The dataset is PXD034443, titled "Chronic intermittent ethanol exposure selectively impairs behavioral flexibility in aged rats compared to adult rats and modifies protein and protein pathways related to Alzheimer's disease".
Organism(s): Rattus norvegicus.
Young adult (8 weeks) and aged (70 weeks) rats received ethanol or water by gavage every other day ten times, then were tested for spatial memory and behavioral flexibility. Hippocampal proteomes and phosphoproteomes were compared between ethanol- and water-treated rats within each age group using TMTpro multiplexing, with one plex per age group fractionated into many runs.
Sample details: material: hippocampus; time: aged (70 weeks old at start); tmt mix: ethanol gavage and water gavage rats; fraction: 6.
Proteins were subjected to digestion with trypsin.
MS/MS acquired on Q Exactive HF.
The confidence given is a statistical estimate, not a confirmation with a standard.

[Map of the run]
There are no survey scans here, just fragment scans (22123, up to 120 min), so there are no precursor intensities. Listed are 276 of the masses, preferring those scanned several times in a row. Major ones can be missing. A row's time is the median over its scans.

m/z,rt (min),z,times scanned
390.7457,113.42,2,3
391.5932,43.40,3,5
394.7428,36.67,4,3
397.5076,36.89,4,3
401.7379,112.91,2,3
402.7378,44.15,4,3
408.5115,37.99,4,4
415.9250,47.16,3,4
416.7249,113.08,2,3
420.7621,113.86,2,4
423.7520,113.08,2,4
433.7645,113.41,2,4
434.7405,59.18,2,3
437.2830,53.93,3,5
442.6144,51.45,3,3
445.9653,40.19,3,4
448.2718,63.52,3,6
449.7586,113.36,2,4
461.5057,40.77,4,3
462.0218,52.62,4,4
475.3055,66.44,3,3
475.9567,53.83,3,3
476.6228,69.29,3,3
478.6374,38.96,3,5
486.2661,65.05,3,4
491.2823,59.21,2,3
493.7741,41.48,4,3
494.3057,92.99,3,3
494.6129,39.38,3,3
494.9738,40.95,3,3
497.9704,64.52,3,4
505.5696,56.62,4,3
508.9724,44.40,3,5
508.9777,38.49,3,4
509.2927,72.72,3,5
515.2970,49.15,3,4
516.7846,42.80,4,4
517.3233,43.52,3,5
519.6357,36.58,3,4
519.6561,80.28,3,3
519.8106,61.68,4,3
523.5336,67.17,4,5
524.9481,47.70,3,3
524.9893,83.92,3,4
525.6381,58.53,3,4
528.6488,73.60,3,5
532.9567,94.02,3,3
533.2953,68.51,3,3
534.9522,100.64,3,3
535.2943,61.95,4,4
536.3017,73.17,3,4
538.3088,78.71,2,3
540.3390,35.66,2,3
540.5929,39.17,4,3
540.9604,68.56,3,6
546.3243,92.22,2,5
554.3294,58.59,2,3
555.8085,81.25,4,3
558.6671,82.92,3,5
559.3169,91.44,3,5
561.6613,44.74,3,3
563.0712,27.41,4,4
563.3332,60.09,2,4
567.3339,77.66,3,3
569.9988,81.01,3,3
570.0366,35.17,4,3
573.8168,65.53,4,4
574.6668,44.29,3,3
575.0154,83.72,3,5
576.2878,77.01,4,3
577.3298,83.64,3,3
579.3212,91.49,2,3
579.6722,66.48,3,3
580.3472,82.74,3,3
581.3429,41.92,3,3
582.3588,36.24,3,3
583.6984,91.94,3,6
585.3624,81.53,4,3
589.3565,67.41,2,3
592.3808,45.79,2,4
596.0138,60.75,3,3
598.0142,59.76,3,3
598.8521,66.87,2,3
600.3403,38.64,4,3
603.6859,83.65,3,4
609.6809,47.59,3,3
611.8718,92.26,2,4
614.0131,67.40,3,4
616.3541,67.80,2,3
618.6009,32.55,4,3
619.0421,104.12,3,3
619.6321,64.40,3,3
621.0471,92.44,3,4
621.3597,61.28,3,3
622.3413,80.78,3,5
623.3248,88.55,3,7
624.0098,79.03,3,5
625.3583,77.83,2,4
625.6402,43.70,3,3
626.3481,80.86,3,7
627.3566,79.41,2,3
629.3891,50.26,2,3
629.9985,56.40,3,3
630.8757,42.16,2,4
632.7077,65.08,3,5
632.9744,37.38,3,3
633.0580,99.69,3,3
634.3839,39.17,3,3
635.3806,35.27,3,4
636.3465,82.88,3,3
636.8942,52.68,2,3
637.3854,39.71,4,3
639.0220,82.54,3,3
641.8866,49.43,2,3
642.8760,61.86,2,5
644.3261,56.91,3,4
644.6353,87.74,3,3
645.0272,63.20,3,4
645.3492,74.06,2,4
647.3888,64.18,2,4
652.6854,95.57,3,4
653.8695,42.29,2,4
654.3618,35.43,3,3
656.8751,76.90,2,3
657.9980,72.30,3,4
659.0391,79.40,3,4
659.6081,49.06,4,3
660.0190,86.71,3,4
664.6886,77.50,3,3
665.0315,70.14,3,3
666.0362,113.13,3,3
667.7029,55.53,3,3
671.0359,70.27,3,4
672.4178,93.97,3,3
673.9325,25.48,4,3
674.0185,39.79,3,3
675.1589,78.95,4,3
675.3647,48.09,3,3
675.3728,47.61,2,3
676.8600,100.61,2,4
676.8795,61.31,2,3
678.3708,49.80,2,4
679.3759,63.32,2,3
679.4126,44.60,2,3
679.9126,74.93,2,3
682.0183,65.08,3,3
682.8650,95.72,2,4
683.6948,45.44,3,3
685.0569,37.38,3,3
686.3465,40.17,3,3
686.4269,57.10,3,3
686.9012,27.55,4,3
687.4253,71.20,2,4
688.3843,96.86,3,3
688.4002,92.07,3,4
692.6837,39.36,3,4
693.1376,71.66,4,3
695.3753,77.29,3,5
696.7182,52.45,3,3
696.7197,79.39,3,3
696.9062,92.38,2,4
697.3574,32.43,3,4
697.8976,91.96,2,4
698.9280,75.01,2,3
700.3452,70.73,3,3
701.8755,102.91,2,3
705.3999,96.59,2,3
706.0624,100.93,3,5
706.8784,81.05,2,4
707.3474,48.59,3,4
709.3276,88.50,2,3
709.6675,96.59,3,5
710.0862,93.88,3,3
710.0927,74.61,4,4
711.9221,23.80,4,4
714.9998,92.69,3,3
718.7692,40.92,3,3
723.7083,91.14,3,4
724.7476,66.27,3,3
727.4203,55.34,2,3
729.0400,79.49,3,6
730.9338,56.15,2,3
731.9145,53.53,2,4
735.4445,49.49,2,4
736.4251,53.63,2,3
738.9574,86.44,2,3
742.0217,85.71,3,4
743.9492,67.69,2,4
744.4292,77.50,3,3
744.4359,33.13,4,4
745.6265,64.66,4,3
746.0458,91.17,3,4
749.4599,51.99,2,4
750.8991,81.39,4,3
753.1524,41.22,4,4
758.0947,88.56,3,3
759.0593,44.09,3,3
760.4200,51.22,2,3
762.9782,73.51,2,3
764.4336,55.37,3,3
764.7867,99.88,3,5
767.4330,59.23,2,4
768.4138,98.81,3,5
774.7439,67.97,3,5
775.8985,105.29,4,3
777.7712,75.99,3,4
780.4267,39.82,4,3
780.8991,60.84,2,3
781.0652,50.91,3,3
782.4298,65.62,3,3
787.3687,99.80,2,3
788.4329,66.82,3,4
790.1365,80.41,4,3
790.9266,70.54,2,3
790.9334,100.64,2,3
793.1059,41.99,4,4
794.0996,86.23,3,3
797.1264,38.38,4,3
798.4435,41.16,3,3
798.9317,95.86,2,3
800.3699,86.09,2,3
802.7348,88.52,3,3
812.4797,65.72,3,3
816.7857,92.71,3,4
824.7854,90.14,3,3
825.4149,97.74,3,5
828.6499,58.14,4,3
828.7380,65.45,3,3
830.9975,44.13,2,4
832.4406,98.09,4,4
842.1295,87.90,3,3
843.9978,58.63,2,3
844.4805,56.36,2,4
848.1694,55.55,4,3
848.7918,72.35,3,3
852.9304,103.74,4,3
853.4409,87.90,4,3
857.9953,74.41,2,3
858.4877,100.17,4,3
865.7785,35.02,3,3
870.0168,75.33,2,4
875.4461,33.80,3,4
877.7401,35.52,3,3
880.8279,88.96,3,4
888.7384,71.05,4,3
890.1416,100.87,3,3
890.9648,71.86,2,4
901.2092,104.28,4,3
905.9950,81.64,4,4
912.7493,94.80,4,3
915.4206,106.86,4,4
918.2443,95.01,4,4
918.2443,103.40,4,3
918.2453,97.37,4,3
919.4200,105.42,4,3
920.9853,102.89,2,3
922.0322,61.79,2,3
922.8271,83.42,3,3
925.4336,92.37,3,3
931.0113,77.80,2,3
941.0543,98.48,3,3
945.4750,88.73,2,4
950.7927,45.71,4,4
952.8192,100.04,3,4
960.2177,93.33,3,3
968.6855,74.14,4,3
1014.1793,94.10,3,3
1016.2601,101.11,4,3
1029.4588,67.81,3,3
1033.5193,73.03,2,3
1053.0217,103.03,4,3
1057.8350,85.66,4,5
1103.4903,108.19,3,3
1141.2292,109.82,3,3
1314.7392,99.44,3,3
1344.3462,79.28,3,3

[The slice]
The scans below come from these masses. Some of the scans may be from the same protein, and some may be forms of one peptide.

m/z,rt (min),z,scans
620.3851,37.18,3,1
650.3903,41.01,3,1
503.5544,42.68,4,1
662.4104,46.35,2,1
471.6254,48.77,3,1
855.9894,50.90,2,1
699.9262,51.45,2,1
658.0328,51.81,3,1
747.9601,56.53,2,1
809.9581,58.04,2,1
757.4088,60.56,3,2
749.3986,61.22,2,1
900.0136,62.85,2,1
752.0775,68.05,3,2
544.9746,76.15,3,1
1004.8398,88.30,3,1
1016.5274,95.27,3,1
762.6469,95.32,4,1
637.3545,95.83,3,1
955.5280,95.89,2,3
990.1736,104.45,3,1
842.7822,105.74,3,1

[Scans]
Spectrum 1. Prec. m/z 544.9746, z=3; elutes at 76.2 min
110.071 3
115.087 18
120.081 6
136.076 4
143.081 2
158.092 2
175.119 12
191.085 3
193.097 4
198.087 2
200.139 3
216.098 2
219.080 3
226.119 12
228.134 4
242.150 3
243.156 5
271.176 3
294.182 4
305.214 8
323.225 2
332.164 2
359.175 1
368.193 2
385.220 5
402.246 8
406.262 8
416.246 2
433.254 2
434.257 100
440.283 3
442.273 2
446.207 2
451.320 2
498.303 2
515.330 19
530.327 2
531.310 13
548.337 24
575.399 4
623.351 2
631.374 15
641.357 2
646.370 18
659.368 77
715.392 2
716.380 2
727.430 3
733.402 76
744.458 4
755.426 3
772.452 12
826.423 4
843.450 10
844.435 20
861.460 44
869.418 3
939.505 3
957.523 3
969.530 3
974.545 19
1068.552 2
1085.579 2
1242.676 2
Peptide call: [TMTpro]-EPQLQSMLNLR - 0.99
Annotated peaks:
- y(1), 175.119
- y(3), 402.246
- y(4), 515.330
- y(5), 646.370
- y(6), 733.402
- y(7), 861.460
- y(8), 974.545
- b(1), 434.257
- b(2), 531.310
- b(3), 659.368
- b(4), 772.452
- y(1)-NH3, 158.092
- y(2)-NH3, 271.176
- y(3)-NH3, 385.220
- y(4)-NH3, 498.303
- y(6)-H2O, 715.392
- y(6)-NH3, 716.380
- y(7)-H2O, 843.450
- y(7)-NH3, 844.435
- y(8)-NH3, 957.523
- y(9)-NH3, 1085.579
- b(3)-H2O, 641.357
- b(4)-NH3, 755.426
- b(6)-H2O, 969.530
- a(1), 406.262
- a(3), 631.374
- a(4), 744.458
- int(SM-CO), 191.085
- int(QS-H2O), 198.087
- int(LN-CO), 200.139
- int(QS), 216.098
- int(SM), 219.080
- int(PQ), 226.119
- int(LN), 228.134
- int(QL), 242.150
- int(SML), 332.164
- int(MLN), 359.175
- int(SMLN), 446.207
- tag ion, 305.214

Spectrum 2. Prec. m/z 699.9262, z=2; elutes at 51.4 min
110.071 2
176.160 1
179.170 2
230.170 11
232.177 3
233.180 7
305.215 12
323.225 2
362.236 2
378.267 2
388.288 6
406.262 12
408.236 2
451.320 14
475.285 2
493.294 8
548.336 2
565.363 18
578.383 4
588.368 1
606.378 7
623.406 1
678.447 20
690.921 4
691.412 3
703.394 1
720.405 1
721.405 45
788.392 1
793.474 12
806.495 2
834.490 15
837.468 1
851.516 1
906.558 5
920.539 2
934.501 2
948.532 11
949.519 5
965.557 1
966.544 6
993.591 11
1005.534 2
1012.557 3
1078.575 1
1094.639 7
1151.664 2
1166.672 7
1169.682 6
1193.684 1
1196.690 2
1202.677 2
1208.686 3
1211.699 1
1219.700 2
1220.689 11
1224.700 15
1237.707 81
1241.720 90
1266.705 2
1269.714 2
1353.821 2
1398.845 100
Peptide call: [TMTpro]-TSLDINK[TMTpro] - 0.99
Annotated peaks:
- y(1), 451.320
- y(2), 565.363
- y(3), 678.447
- y(4), 793.474
- y(5), 906.558
- y(6), 993.591
- b(1), 406.262
- b(2), 493.294
- b(3), 606.378
- b(4), 721.405
- b(5), 834.490
- b(6), 948.532
- y(2)-NH3, 548.336
- b(2)-H2O, 475.285
- b(3)-H2O, 588.368
- b(4)-H2O, 703.394
- a(1), 378.267
- a(3), 578.383
- a(5), 806.495
- a(6), 920.539
- precursor-H2O++, 690.921
- precursor-NH3++, 691.412
- precursor, 1398.845
- tag ion, 305.215

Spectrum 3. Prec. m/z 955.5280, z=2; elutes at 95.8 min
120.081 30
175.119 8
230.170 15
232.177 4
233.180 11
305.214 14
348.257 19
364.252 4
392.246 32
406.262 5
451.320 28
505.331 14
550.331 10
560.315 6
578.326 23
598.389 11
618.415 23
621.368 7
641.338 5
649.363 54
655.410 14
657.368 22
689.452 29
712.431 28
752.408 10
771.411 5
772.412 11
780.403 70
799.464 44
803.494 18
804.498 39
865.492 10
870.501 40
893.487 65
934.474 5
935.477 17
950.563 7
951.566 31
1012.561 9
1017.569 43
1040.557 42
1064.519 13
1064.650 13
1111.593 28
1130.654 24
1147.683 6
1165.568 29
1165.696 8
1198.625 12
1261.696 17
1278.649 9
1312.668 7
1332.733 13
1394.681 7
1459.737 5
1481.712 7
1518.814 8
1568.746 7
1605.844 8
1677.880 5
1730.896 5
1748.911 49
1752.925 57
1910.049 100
Peptide call: [TMTpro]-SWAMLFASGGFK[TMTpro] - 0.99
Annotated peaks:
- y(1), 451.320
- y(2), 598.389
- y(3), 655.410
- y(4), 712.431
- y(5), 799.464
- y(6), 870.501
- y(7), 1017.569
- y(8), 1130.654
- y(9), 1261.696
- y(10), 1332.733
- y(11), 1518.814
- b(1), 392.246
- b(2), 578.326
- b(3), 649.363
- b(4), 780.403
- b(5), 893.487
- b(6), 1040.557
- b(7), 1111.593
- b(8), 1198.625
- b(10), 1312.668
- b(11), 1459.737
- b(2)-H2O, 560.315
- a(1), 364.252
- a(2), 550.331
- a(3), 621.368
- a(4), 752.408
- a(5), 865.492
- a(6), 1012.561
- precursor, 1910.049
- imm(F), 120.081
- tag ion, 305.214

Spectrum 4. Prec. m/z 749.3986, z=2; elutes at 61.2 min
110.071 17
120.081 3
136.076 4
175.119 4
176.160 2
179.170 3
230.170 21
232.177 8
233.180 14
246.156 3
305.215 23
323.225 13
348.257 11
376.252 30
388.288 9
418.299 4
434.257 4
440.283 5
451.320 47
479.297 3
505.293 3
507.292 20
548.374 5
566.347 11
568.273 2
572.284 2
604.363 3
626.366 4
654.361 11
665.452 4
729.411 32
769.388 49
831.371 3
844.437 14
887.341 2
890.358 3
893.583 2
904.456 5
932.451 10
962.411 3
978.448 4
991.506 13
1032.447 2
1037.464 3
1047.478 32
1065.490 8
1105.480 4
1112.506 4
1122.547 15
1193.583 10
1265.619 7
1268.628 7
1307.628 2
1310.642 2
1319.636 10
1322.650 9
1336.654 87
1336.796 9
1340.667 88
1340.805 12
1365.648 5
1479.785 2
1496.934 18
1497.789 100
Peptide call: [TMTpro]-AMFDYDK[TMTpro] - 0.99
Annotated peaks:
- y(1), 451.320
- y(2), 566.347
- y(3), 729.411
- y(4), 844.437
- y(5), 991.506
- y(6), 1122.547
- b(1), 376.252
- b(2), 507.292
- b(3), 654.361
- b(4), 769.388
- b(5), 932.451
- b(6), 1047.478
- a(1), 348.257
- a(2), 479.297
- a(3), 626.366
- a(5), 904.456
- precursor, 1497.789
- imm(F), 120.081
- imm(Y), 136.076
- tag ion, 305.215

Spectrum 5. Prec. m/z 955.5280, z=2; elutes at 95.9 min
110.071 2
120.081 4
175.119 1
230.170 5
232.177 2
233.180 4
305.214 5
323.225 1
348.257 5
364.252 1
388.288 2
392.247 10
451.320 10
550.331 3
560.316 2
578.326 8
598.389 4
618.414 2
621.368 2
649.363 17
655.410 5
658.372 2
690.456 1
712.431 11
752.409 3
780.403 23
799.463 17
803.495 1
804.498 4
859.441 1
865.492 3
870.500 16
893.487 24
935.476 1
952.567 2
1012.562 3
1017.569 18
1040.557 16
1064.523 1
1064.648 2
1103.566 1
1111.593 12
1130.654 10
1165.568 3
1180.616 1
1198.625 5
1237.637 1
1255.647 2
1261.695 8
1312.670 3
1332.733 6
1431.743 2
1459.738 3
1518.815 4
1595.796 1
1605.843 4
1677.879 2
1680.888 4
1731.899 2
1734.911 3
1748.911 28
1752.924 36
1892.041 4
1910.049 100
Same precursor as scan 3 and at about the same time. Recurring here: that scan's y(4), y(5), y(6), y(7), y(8), y(9), y(10) and y(11).
Peptide call: [TMTpro]-SWAMLFASGGFK[TMTpro] - 0.99
Annotated peaks:
- y(1), 451.320
- y(2), 598.389
- y(3), 655.410
- y(4), 712.431
- y(5), 799.463
- y(6), 870.500
- y(7), 1017.569
- y(8), 1130.654
- y(9), 1261.695
- y(10), 1332.733
- y(11), 1518.815
- b(1), 392.247
- b(2), 578.326
- b(3), 649.363
- b(4), 780.403
- b(5), 893.487
- b(6), 1040.557
- b(7), 1111.593
- b(8), 1198.625
- b(9), 1255.647
- b(10), 1312.670
- b(11), 1459.738
- b(2)-H2O, 560.316
- b(8)-H2O, 1180.616
- b(9)-H2O, 1237.637
- a(1), 364.252
- a(2), 550.331
- a(3), 621.368
- a(4), 752.409
- a(5), 865.492
- a(6), 1012.562
- a(11), 1431.743
- precursor, 1910.049
- imm(F), 120.081
- tag ion, 305.214

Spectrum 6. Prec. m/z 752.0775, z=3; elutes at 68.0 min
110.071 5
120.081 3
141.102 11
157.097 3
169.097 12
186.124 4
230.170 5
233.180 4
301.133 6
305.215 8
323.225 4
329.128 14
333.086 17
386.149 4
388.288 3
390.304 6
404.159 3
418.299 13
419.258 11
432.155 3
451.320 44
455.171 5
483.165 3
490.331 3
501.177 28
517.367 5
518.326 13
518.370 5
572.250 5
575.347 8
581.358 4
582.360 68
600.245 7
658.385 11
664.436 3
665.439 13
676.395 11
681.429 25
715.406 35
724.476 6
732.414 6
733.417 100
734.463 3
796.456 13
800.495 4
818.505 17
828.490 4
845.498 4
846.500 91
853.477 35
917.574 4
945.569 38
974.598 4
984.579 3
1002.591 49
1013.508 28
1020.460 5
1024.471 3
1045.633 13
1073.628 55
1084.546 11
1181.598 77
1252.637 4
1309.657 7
Peptide call: [TMTpro]-NVGTGLVGAPAC[Carbamidomethyl]GDVMK[TMTpro] - 0.99
Annotated peaks:
- y(1), 451.320
- y(2), 582.360
- y(3), 681.429
- y(4), 796.456
- y(5), 853.477
- y(6), 1013.508
- y(7), 1084.546
- y(8), 1181.598
- y(9), 1252.637
- y(10), 1309.657
- b(1), 419.258
- b(2), 518.326
- b(3), 575.347
- b(4), 676.395
- b(5), 733.417
- b(6), 846.500
- b(7), 945.569
- b(8), 1002.591
- b(9), 1073.628
- b(4)-H2O, 658.385
- b(5)-H2O, 715.406
- b(6)-H2O, 828.490
- b(8)-H2O, 984.579
- a(2), 490.331
- a(6), 818.505
- a(7), 917.574
- a(8), 974.598
- a(9), 1045.633
- int(AP-CO), 141.102
- int(VG), 157.097
- int(AP), 169.097
- int(PAC[Carbamidomethyl]), 329.128
- int(C[Carbamidomethyl]GD), 333.086
- int(PAC[Carbamidomethyl]G), 386.149
- int(C[Carbamidomethyl]GDV), 432.155
- int(PAC[Carbamidomethyl]GD), 501.177
- int(PAC[Carbamidomethyl]GDV), 600.245
- tag ion, 305.215

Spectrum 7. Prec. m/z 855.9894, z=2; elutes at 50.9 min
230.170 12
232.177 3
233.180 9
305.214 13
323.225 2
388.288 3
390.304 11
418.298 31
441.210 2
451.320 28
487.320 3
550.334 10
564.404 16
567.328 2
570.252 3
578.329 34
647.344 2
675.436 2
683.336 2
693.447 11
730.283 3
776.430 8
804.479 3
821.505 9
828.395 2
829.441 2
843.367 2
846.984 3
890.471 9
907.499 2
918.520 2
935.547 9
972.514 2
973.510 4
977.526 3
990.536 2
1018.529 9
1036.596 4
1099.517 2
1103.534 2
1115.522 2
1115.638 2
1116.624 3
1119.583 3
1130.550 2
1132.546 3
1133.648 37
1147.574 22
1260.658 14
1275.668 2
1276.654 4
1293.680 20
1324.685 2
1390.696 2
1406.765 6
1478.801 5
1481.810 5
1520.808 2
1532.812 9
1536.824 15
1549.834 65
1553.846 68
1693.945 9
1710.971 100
Peptide call: [TMTpro]-LC[Carbamidomethyl]PTNQEIK[TMTpro] - 0.99
Annotated peaks:
- y(1), 451.320
- y(2), 564.404
- y(3), 693.447
- y(4), 821.505
- y(5), 935.547
- y(6), 1036.596
- y(7), 1133.648
- y(7)++, 567.328
- y(8), 1293.680
- y(8)++, 647.344
- b(1), 418.298
- b(2), 578.329
- b(4), 776.430
- b(5), 890.471
- b(6), 1018.529
- b(7), 1147.574
- b(8), 1260.658
- y(3)-H2O, 675.436
- y(4)-NH3, 804.479
- y(5)-NH3, 918.520
- y(7)-H2O, 1115.638
- y(7)-NH3, 1116.624
- y(8)-H2O, 1275.668
- y(8)-NH3, 1276.654
- b(7)-NH3, 1130.550
- a(1), 390.304
- a(2), 550.334
- a(6), 990.536
- a(7), 1119.583
- precursor-H2O++, 846.984
- precursor, 1710.971
- int(PTNQ), 441.210
- int(PTNQE), 570.252
- int(PTNQEI), 683.336
- tag ion, 305.214

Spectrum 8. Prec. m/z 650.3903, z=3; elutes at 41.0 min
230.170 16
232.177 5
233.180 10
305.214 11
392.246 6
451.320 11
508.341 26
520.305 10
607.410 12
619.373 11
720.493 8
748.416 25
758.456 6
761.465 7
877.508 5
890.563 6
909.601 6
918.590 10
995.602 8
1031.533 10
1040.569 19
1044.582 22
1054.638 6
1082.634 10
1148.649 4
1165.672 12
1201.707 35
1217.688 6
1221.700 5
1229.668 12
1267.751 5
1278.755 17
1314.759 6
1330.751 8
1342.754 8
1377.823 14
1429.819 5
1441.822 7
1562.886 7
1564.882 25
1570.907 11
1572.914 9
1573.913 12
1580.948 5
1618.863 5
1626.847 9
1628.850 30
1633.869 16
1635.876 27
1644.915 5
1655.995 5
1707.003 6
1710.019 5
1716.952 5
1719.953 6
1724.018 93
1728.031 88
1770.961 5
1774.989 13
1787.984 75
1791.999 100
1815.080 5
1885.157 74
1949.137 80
Peptide call: [TMTpro]-K[TMTpro]EESM[Oxidation]LVGK[TMTpro] - 0.90
Annotated peaks:
- y(1), 451.320
- y(2), 508.341
- y(3), 607.410
- y(4), 720.493
- b(3), 995.602
- b(4), 1082.634
- b(5), 1229.668
- b(6), 1342.754
- b(7), 1441.822
- y(6)-CH4SO, 890.563
- y(8)-CH4SO, 1148.649
- b(5)-CH4SO, 1165.672
- b(6)-CH4SO, 1278.755
- b(7)-CH4SO, 1377.823
- a(4), 1054.638
- a(6), 1314.759
- tag ion, 305.214

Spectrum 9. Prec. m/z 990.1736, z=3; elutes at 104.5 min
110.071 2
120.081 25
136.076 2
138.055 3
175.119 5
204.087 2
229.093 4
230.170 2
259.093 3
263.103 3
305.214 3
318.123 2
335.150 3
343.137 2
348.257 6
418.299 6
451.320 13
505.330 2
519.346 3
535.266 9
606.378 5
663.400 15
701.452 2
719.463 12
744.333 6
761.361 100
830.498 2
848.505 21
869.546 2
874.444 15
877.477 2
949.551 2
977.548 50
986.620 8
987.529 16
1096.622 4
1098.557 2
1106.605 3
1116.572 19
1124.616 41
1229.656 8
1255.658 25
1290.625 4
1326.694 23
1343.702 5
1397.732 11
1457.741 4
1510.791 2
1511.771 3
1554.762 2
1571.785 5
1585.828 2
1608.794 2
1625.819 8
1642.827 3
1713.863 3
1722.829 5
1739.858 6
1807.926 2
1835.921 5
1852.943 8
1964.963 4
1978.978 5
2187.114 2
Peptide call: [TMTpro]-LTSLEEFMAANNNLELIPESLC[Carbamidomethyl]R - 0.99
Annotated peaks:
- y(1), 175.119
- y(2), 335.150
- y(4), 535.266
- y(6), 761.361
- y(7), 874.444
- y(8), 987.529
- y(9), 1116.572
- y(10), 1229.656
- y(11), 1343.702
- y(12), 1457.741
- y(13), 1571.785
- y(14), 1642.827
- y(15), 1713.863
- b(1), 418.299
- b(2), 519.346
- b(3), 606.378
- b(4), 719.463
- b(5), 848.505
- b(6), 977.548
- b(7), 1124.616
- b(8), 1255.658
- b(9), 1326.694
- b(10), 1397.732
- b(11), 1511.771
- b(12), 1625.819
- b(13), 1739.858
- b(14), 1852.943
- y(2)-NH3, 318.123
- y(6)-NH3, 744.333
- y(9)-H2O, 1098.557
- y(13)-NH3, 1554.762
- b(4)-H2O, 701.452
- b(5)-H2O, 830.498
- b(7)-H2O, 1106.605
- b(12)-NH3, 1608.794
- b(13)-NH3, 1722.829
- b(14)-NH3, 1835.921
- b(15)-NH3, 1964.963
- a(6), 949.551
- a(7), 1096.622
- int(NN), 229.093
- int(EE), 259.093
- int(NNN), 343.137
- imm(F), 120.081
- tag ion, 305.214

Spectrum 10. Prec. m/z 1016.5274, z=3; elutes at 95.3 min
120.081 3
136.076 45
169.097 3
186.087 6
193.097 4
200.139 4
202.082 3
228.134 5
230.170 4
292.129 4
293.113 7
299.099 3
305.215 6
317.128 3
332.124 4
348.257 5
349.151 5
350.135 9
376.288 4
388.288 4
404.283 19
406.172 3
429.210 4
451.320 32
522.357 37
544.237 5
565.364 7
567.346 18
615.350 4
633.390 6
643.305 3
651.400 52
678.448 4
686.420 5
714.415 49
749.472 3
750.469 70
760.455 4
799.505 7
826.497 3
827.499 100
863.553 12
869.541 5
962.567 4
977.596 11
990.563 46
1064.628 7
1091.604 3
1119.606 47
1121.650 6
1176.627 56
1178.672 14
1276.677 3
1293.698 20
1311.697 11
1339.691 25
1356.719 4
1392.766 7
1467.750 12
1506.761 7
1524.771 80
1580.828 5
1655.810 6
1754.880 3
Peptide call: [TMTpro]-VYFIYEGYQGMVDGGSNIVEAK[TMTpro] - 0.99
Annotated peaks:
- y(1), 451.320
- y(2), 522.357
- y(3), 651.400
- y(4), 750.469
- y(5), 863.553
- y(6), 977.596
- y(7), 1064.628
- y(8), 1121.650
- y(9), 1178.672
- y(10), 1293.698
- y(11), 1392.766
- y(13), 1580.828
- b(1), 404.283
- b(2), 567.346
- b(3), 714.415
- b(4), 827.499
- b(5), 990.563
- b(6), 1119.606
- b(7), 1176.627
- b(8), 1339.691
- b(9), 1467.750
- b(10), 1524.771
- b(11), 1655.810
- b(12), 1754.880
- y(3)-H2O, 633.390
- y(10)-NH3, 1276.677
- b(10)-H2O, 1506.761
- a(1), 376.288
- a(3), 686.420
- a(4), 799.505
- a(5), 962.567
- a(6), 1091.604
- a(8), 1311.697
- int(QG), 186.087
- int(NI-CO), 200.139
- int(SN), 202.082
- int(NI), 228.134
- int(YQ), 292.129
- int(YE), 293.113
- int(QGM), 317.128
- int(YEG-H2O), 332.124
- int(GYQ), 349.151
- int(YEG), 350.135
- int(GYQG), 406.172
- imm(F), 120.081
- imm(Y), 136.076
- tag ion, 305.215

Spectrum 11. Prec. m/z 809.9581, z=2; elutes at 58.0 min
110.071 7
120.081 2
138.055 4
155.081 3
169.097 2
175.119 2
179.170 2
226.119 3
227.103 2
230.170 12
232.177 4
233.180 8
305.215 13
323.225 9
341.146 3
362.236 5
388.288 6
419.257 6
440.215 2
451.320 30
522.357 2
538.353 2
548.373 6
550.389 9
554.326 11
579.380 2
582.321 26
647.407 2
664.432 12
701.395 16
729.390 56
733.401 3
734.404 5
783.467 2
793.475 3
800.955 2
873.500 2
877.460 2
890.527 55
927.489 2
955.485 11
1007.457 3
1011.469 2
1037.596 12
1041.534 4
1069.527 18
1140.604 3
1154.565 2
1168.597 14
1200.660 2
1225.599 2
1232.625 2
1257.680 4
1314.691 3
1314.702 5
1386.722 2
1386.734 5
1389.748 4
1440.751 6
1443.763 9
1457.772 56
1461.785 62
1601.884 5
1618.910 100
Peptide call: [TMTpro]-GGYFPENVK[TMTpro] - 0.99
Annotated peaks:
- y(1), 451.320
- y(2), 550.389
- y(3), 664.432
- y(4), 793.475
- y(5), 890.527
- y(6), 1037.596
- y(7), 1200.660
- y(8), 1257.680
- b(1), 362.236
- b(2), 419.257
- b(3), 582.321
- b(4), 729.390
- b(6), 955.485
- b(7), 1069.527
- b(8), 1168.597
- y(3)-NH3, 647.407
- y(5)-NH3, 873.500
- a(3), 554.326
- a(4), 701.395
- a(6), 927.489
- a(7), 1041.534
- a(8), 1140.604
- precursor-H2O++, 800.955
- precursor, 1618.910
- int(PE), 227.103
- int(PEN), 341.146
- int(PENV), 440.215
- imm(F), 120.081
- tag ion, 305.215

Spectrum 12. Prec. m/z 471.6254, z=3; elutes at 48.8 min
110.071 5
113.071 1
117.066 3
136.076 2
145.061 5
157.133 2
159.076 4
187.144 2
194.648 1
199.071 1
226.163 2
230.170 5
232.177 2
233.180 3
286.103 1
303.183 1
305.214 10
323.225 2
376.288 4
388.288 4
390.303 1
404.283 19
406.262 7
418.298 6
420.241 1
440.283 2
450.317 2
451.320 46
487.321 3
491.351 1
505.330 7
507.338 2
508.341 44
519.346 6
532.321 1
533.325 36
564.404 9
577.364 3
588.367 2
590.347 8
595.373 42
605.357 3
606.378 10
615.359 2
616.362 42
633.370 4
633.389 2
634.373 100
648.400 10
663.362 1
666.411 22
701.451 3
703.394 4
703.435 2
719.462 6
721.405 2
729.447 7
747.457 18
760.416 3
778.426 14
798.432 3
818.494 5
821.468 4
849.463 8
Peptide call: [TMTpro]-VETIASGK[TMTpro] - 0.99
Annotated peaks:
- y(1), 451.320
- y(1)++, 226.163
- y(2), 508.341
- y(3), 595.373
- y(4), 666.411
- b(1), 404.283
- b(2), 533.325
- b(3), 634.373
- b(4), 747.457
- b(5), 818.494
- y(3)-H2O, 577.364
- y(4)-H2O, 648.400
- b(3)-H2O, 616.362
- b(4)-H2O, 729.447
- a(1), 376.288
- a(2), 505.330
- a(3), 606.378
- a(4), 719.462
- int(SG-CO), 117.066
- int(SG), 145.061
- int(AS), 159.076
- tag ion, 305.214

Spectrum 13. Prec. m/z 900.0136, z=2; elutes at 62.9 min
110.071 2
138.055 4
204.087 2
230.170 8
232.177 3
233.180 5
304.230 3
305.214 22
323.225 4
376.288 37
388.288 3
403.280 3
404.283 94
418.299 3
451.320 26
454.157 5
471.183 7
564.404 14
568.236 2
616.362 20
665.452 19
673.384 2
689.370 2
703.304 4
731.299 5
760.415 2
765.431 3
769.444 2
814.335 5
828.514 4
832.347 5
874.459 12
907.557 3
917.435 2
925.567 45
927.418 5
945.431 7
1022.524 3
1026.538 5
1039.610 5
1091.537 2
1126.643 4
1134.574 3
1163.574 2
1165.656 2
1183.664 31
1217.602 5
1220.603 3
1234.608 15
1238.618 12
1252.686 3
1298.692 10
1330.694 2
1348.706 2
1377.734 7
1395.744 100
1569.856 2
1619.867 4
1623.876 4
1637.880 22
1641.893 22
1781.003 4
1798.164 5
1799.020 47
Peptide call: [TMTpro]-VPN[Deamidated]GSNPYTLK[TMTpro] - 0.99
Annotated peaks:
- y(1), 451.320
- y(2), 564.404
- y(3), 665.452
- y(4), 828.514
- y(5), 925.567
- y(6), 1039.610
- y(7), 1126.643
- y(8), 1183.664
- y(9), 1298.692
- y(10), 1395.744
- b(1), 404.283
- b(3), 616.362
- b(4), 673.384
- b(5), 760.415
- b(6), 874.459
- b(8), 1134.574
- b(10), 1348.706
- y(5)-H2O, 907.557
- y(8)-H2O, 1165.656
- y(10)-H2O, 1377.734
- y(10)-H2O++, 689.370
- b(9)-H2O, 1217.602
- b(10)-H2O, 1330.694
- a(1), 376.288
- precursor, 1799.020
- int(PN[Deamidated]GSN), 471.183
- int(PN[Deamidated]GSNP), 568.236
- tag ion, 305.214

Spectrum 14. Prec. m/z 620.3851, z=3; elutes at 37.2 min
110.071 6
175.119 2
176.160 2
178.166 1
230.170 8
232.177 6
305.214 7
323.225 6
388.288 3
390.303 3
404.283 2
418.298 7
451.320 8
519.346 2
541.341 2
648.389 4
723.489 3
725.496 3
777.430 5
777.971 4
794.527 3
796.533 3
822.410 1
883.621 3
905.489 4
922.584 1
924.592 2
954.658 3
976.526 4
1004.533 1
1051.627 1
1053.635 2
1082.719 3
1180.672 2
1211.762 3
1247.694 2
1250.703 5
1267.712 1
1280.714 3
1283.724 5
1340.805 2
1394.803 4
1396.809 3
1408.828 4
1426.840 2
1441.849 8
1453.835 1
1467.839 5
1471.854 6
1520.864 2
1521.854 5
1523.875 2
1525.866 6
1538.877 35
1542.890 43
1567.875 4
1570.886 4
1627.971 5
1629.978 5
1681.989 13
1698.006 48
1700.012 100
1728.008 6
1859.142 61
Peptide call: [TMTpro]-LTEEQAK[TMTpro]K[TMTpro] - 0.90
Annotated peaks:
- y(1), 451.320
- y(2), 883.621
- y(3), 954.658
- y(4), 1082.719
- y(5), 1211.762
- y(6), 1340.805
- y(7), 1441.849
- b(1), 418.298
- b(2), 519.346
- b(3), 648.389
- b(4), 777.430
- b(5), 905.489
- b(6), 976.526
- b(7), 1408.828
- a(1), 390.303
- precursor, 1859.142
- tag ion, 305.214

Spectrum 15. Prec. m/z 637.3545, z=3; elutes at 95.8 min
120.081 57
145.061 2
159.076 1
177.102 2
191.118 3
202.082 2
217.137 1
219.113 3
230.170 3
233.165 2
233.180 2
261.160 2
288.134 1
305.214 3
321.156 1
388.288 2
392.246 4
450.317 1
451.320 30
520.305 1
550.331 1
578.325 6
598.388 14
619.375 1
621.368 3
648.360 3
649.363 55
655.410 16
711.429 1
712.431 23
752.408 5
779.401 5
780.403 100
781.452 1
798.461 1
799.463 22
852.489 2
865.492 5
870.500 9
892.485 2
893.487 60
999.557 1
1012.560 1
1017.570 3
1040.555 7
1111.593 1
Same neutral mass as scan 3, at another charge and at about the same time. The peaks in common include scan 3's b(7), y(1), y(2), y(3), y(4), y(5), y(6) and y(7).
Peptide call: [TMTpro]-SWAMLFASGGFK[TMTpro] - 0.99
Annotated peaks:
- y(1), 451.320
- y(2), 598.388
- y(3), 655.410
- y(4), 712.431
- y(5), 799.463
- y(6), 870.500
- y(7), 1017.570
- b(1), 392.246
- b(2), 578.325
- b(3), 649.363
- b(4), 780.403
- b(5), 893.487
- b(6), 1040.555
- b(7), 1111.593
- y(5)-H2O, 781.452
- y(6)-H2O, 852.489
- y(7)-H2O, 999.557
- a(2), 550.331
- a(3), 621.368
- a(4), 752.408
- a(5), 865.492
- a(6), 1012.560
- int(SG), 145.061
- int(AS), 159.076
- int(FA-CO), 191.118
- int(SGG), 202.082
- int(FA), 219.113
- int(LF-CO), 233.165
- int(LF), 261.160
- imm(F), 120.081
- tag ion, 305.214

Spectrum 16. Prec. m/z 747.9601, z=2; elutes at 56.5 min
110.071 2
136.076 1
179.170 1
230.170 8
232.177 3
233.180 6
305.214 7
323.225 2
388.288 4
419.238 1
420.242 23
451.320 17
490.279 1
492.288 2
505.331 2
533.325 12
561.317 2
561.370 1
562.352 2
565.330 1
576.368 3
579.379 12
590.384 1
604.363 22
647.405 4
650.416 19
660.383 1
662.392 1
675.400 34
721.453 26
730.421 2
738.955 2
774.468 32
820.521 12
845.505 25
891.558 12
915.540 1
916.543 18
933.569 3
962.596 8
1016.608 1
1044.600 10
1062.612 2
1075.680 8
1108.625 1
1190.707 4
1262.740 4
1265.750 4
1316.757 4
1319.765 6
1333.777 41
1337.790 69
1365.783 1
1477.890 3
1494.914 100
Peptide call: [TMTpro]-DLAAVAAQK[TMTpro] - 0.99
Annotated peaks:
- y(1), 451.320
- y(2), 579.379
- y(3), 650.416
- y(4), 721.453
- y(5), 820.521
- y(6), 891.558
- y(7), 962.596
- y(8), 1075.680
- b(1), 420.242
- b(2), 533.325
- b(3), 604.363
- b(4), 675.400
- b(5), 774.468
- b(6), 845.505
- b(7), 916.543
- b(8), 1044.600
- y(2)-H2O, 561.370
- y(2)-NH3, 562.352
- a(2), 505.331
- a(3), 576.368
- a(4), 647.405
- a(8), 1016.608
- precursor-H2O++, 738.955
- precursor, 1494.914
- tag ion, 305.214

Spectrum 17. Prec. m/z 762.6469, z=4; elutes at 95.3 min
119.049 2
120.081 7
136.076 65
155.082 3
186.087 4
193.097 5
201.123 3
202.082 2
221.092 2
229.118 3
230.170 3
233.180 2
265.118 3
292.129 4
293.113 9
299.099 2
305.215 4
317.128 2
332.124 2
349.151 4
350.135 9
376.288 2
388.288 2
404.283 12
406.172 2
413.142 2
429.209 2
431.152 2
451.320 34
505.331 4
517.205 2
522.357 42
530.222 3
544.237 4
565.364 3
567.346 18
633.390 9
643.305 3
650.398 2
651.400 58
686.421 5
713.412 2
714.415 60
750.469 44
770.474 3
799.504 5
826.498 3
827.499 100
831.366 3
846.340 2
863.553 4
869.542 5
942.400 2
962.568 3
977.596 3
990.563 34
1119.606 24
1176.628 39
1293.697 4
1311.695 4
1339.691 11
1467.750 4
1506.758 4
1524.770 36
Same neutral mass as scan 10, in a different charge state and at about the same time. Shared peaks include that scan's b(10), y(1), y(2), y(3), y(4), y(5), y(6) and y(10).
Peptide call: [TMTpro]-VYFIYEGYQGMVDGGSNIVEAK[TMTpro] - 0.99
Annotated peaks:
- y(1), 451.320
- y(2), 522.357
- y(3), 651.400
- y(4), 750.469
- y(5), 863.553
- y(6), 977.596
- y(10), 1293.697
- b(1), 404.283
- b(2), 567.346
- b(3), 714.415
- b(4), 827.499
- b(5), 990.563
- b(6), 1119.606
- b(7), 1176.628
- b(8), 1339.691
- b(9), 1467.750
- b(10), 1524.770
- y(2)-NH3, 505.331
- y(3)-H2O, 633.390
- b(10)-H2O, 1506.758
- a(1), 376.288
- a(3), 686.421
- a(4), 799.504
- a(5), 962.568
- a(8), 1311.695
- int(QG), 186.087
- int(GY-CO), 193.097
- int(VE-CO), 201.123
- int(SN), 202.082
- int(GY), 221.092
- int(VE), 229.118
- int(YE-CO), 265.118
- int(YQ), 292.129
- int(YE), 293.113
- int(QGM), 317.128
- int(YEG-H2O), 332.124
- int(GYQ), 349.151
- int(YEG), 350.135
- int(GYQG), 406.172
- imm(F), 120.081
- imm(Y), 136.076
- tag ion, 305.215

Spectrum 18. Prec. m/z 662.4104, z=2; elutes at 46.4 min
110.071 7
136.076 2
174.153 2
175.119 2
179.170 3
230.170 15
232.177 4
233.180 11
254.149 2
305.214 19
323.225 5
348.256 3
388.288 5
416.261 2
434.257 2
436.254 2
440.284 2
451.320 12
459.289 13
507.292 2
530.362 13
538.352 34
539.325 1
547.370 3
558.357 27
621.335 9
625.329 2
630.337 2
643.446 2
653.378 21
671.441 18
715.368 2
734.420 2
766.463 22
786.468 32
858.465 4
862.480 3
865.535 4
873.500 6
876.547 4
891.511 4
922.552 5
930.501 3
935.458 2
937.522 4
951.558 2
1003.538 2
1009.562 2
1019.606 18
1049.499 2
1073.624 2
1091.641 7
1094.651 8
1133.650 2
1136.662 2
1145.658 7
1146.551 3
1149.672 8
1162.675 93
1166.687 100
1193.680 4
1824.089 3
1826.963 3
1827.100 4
Peptide call: [TMTpro]-PGVIDSK[TMTpro] - 0.99
Annotated peaks:
- y(1), 451.320
- y(2), 538.352
- y(3), 653.378
- y(4), 766.463
- y(5), 865.535
- y(6), 922.552
- b(2), 459.289
- b(3), 558.357
- b(4), 671.441
- b(5), 786.468
- b(6), 873.500
- a(3), 530.362
- a(4), 643.446
- tag ion, 305.214

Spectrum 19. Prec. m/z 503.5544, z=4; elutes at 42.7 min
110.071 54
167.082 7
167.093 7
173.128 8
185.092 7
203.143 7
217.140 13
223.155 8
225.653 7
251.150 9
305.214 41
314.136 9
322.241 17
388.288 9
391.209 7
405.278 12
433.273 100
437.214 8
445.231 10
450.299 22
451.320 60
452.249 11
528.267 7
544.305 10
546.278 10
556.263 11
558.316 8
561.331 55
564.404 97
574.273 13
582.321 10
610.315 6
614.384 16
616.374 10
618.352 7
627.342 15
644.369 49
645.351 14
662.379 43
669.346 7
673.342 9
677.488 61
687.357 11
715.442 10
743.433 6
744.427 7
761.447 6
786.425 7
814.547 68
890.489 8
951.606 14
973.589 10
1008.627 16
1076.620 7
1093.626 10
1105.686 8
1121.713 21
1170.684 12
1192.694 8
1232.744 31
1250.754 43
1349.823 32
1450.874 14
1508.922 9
Peptide call: [TMTpro]-QQTVELGHHILK[TMTpro] - 0.99
Annotated peaks:
- y(1), 451.320
- y(2), 564.404
- y(3), 677.488
- y(4), 814.547
- y(5), 951.606
- y(6), 1008.627
- y(7), 1121.713
- y(8), 1250.754
- y(9), 1349.823
- y(10), 1450.874
- b(1), 433.273
- b(2), 561.331
- b(3), 662.379
- b(4), 761.447
- b(5), 890.489
- y(8)-H2O, 1232.744
- b(2)-NH3, 544.305
- b(3)-H2O, 644.369
- b(3)-NH3, 645.351
- b(4)-H2O, 743.433
- b(4)-NH3, 744.427
- a(1), 405.278
- int(HI-CO), 223.155
- int(HI), 251.150
- int(ELGH), 437.214
- int(LGHH), 445.231
- imm(H), 110.071
- tag ion, 305.214

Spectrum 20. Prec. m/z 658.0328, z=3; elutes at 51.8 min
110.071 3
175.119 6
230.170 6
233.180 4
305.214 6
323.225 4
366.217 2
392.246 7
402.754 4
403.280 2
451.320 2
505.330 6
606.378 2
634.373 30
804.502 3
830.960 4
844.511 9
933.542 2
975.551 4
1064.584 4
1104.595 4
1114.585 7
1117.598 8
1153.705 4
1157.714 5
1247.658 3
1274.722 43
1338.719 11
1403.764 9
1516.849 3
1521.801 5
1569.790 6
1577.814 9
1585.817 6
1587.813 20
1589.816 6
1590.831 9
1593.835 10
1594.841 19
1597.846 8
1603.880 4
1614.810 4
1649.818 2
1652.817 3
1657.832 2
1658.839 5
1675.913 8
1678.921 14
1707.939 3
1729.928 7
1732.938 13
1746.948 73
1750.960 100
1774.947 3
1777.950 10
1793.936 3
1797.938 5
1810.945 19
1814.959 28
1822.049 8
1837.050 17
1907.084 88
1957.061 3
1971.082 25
Peptide call: [TMTpro]-SLEPLMEM[Oxidation]NK[TMTpro]R - 0.90
Annotated peaks:
- y(1), 175.119
- y(8), 1338.719
- b(1), 392.246
- b(2), 505.330
- b(3), 634.373
- b(5), 844.511
- b(6), 975.551
- b(7), 1104.595
- y(4)-CH4SO, 804.502
- y(5)-CH4SO, 933.542
- y(6)-CH4SO, 1064.584
- y(8)-CH4SO, 1274.722
- y(9)-CH4SO, 1403.764
- y(10)-CH4SO, 1516.849
- a(3), 606.378
- tag ion, 305.214

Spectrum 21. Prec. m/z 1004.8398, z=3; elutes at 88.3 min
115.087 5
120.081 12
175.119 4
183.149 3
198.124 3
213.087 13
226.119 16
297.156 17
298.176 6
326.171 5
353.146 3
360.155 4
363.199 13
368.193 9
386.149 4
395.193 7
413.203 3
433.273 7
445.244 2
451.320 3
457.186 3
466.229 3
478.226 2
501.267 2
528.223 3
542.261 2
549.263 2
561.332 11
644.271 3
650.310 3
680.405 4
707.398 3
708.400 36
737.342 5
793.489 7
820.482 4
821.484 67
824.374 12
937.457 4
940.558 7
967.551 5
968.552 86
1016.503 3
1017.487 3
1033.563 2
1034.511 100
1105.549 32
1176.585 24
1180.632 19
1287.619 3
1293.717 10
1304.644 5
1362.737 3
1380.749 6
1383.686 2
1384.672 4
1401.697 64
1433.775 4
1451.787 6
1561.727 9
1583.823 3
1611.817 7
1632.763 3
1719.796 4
Peptide call: [TMTpro]-QQFIFPDISAC[Carbamidomethyl]PQAAPLSSTADSTR - 0.99
Annotated peaks:
- y(1), 175.119
- y(3), 363.199
- y(4), 478.226
- y(5), 549.263
- y(6), 650.310
- y(7), 737.342
- y(8), 824.374
- y(9), 937.457
- y(10), 1034.511
- y(11), 1105.549
- y(12), 1176.585
- y(13), 1304.644
- y(14), 1401.697
- y(15), 1561.727
- y(16), 1632.763
- y(17), 1719.796
- b(1), 433.273
- b(2), 561.332
- b(3), 708.400
- b(4), 821.484
- b(5), 968.552
- b(7), 1180.632
- b(8), 1293.717
- b(9), 1380.749
- b(10), 1451.787
- b(11), 1611.817
- y(10)-H2O, 1016.503
- y(10)-NH3, 1017.487
- y(13)-NH3, 1287.619
- y(14)-H2O, 1383.686
- y(14)-NH3, 1384.672
- b(9)-H2O, 1362.737
- b(10)-H2O, 1433.775
- a(3), 680.405
- a(4), 793.489
- a(5), 940.558
- a(11), 1583.823
- int(PQ-CO), 198.124
- int(PD), 213.087
- int(PQ), 226.119
- int(PQA), 297.156
- int(PLS), 298.176
- int(PDI), 326.171
- int(FPD), 360.155
- int(PQAA), 368.193
- int(C[Carbamidomethyl]PQ), 386.149
- int(PDIS), 413.203
- int(AC[Carbamidomethyl]PQ), 457.186
- int(PDISAC[Carbamidomethyl]), 644.271
- imm(F), 120.081

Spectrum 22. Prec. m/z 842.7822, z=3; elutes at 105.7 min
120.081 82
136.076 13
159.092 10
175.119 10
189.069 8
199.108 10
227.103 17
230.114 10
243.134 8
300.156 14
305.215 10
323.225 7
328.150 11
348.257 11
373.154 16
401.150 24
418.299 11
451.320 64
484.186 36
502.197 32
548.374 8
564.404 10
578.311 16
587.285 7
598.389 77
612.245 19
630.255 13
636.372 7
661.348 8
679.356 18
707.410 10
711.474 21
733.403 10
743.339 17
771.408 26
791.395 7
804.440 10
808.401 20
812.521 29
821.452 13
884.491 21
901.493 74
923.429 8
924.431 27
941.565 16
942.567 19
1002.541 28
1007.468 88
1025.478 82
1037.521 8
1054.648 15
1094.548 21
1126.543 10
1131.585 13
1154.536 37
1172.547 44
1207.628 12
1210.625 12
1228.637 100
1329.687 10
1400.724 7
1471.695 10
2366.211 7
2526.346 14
Peptide call: MGVEAVLALLEATPETPAC[Carbamidomethyl]VVSLR - 0.99
Annotated peaks:
- y(1), 175.119
- y(6), 733.403
- y(7), 804.440
- y(8), 901.493
- y(9), 1002.541
- y(10), 1131.585
- y(11), 1228.637
- y(12), 1329.687
- y(13), 1400.724
- b(2), 189.069
- b(6), 587.285
- b(8), 771.408
- b(9), 884.491
- y(11)-H2O, 1210.625
- precursor, 2526.346
- int(VEA), 300.156
- int(TPE), 328.150

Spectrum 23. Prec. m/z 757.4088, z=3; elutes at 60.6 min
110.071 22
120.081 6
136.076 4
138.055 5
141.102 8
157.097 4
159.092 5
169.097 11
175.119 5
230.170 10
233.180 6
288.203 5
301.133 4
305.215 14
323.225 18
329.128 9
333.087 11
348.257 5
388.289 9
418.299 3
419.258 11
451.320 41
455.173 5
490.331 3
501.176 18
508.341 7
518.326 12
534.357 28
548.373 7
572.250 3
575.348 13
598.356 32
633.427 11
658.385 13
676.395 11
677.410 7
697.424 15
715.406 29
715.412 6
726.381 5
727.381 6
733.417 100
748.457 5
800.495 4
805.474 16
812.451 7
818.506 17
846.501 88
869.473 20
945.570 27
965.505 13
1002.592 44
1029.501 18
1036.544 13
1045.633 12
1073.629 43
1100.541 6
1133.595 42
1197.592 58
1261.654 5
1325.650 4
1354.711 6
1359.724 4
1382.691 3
Against scan 6, this peptide measures about 15.99 Da heavier. The peaks in common include scan 6's b(3), b(4), b(5), b(6), b(7), b(8), b(9) and y(1). Moved by the same mass: scan 6's y(2) to 598.356, y(3) to 697.424, y(4) to 812.451, y(5) to 869.473, y(6) to 1029.501.
Peptide call: [TMTpro]-NVGTGLVGAPAC[Carbamidomethyl]GDVM[Oxidation]K[TMTpro] - 0.99
Annotated peaks:
- y(1), 451.320
- y(2), 598.356
- y(3), 697.424
- y(4), 812.451
- y(5), 869.473
- y(6), 1029.501
- y(7), 1100.541
- y(8), 1197.592
- y(10), 1325.650
- b(1), 419.258
- b(2), 518.326
- b(3), 575.348
- b(4), 676.395
- b(5), 733.417
- b(6), 846.501
- b(7), 945.570
- b(8), 1002.592
- b(9), 1073.629
- y(2)-CH4SO, 534.357
- y(3)-CH4SO, 633.427
- y(4)-CH4SO, 748.457
- y(5)-CH4SO, 805.474
- y(6)-CH4SO, 965.505
- y(7)-CH4SO, 1036.544
- y(8)-CH4SO, 1133.595
- y(10)-CH4SO, 1261.654
- b(4)-H2O, 658.385
- b(5)-H2O, 715.406
- a(2), 490.331
- a(6), 818.506
- a(9), 1045.633
- int(AP-CO), 141.102
- int(VG), 157.097
- int(AP), 169.097
- int(PAC[Carbamidomethyl]), 329.128
- int(C[Carbamidomethyl]GD), 333.087
- int(PAC[Carbamidomethyl]GD), 501.176
- tag ion, 305.215

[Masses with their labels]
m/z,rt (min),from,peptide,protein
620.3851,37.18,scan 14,[TMTpro]-LTEEQAK[TMTpro]K[TMTpro],Dlg2
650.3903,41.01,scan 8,[TMTpro]-K[TMTpro]EESM[Oxidation]LVGK[TMTpro],Gprin1
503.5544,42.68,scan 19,[TMTpro]-QQTVELGHHILK[TMTpro],Tanc1
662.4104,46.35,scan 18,[TMTpro]-PGVIDSK[TMTpro],Dlg2
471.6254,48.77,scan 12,[TMTpro]-VETIASGK[TMTpro],Gprin1
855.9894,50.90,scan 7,[TMTpro]-LC[Carbamidomethyl]PTNQEIK[TMTpro],Tanc1
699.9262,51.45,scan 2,[TMTpro]-TSLDINK[TMTpro],Ksr1
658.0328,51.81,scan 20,[TMTpro]-SLEPLMEM[Oxidation]NK[TMTpro]R,Dlg2
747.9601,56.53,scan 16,[TMTpro]-DLAAVAAQK[TMTpro],Gprin1
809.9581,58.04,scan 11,[TMTpro]-GGYFPENVK[TMTpro],Flii
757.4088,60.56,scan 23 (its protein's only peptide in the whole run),[TMTpro]-NVGTGLVGAPAC[Carbamidomethyl]GDVM[Oxidation]K[TMTpro],Iscu (rests on one peptide)
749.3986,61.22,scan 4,[TMTpro]-AMFDYDK[TMTpro],Dlg2
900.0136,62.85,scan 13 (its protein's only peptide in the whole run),[TMTpro]-VPN[Deamidated]GSNPYTLK[TMTpro],Hnrnpll (rests on one peptide)
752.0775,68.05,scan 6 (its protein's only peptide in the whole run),[TMTpro]-NVGTGLVGAPAC[Carbamidomethyl]GDVMK[TMTpro],Iscu (rests on one peptide)
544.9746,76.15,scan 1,[TMTpro]-EPQLQSMLNLR,Tanc1
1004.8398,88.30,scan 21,[TMTpro]-QQFIFPDISAC[Carbamidomethyl]PQAAPLSSTADSTR,Ksr1
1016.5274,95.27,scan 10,[TMTpro]-VYFIYEGYQGMVDGGSNIVEAK[TMTpro],Pfkp
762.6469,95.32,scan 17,[TMTpro]-VYFIYEGYQGMVDGGSNIVEAK[TMTpro],Pfkp
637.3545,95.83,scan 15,[TMTpro]-SWAMLFASGGFK[TMTpro],Cryl1
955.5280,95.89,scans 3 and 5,[TMTpro]-SWAMLFASGGFK[TMTpro],Cryl1
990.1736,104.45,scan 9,[TMTpro]-LTSLEEFMAANNNLELIPESLC[Carbamidomethyl]R,Flii
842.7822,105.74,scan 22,MGVEAVLALLEATPETPAC[Carbamidomethyl]VVSLR,Pfkp

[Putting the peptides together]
- Scans 1, 7 and 19: 3 peptides of Protein TANC1 (Tanc1, Q6F6B3). These scans cover residues 535-545, 847-858 and 1389-1397 of its 1849 residues.
- Scans 2 and 21: 2 peptides of Kinase suppressor of ras 1 (Ksr1, A0A8I6AAT0). These scans cover residues 485-509 and 668-674 of its 915 residues.
- Scans 4, 14, 18 and 20: 4 peptides of Disks large homolog 2 (Dlg2, Q63622). These scans cover residues 543-549, 619-625 and 782-800 of its 852 residues.
- Scans 8, 12 and 16: 3 peptides of G protein-regulated inducer of neurite outgrowth 1 (Gprin1, A0A8I6AJM0). These scans cover residues 123-131, 188-195 and 666-674 of its 914 residues.
- Scans 9 and 11: 2 peptides of Protein flightless-1 homolog (Flii, Q5RKI5). These scans cover residues 22-30 and 316-338 of its 1270 residues.
- Scans 10, 17 and 22: 2 peptides of ATP-dependent 6-phosphofructokinase, platelet type (Pfkp, P47860). These scans cover residues 57-78 and 325-348 of its 788 residues.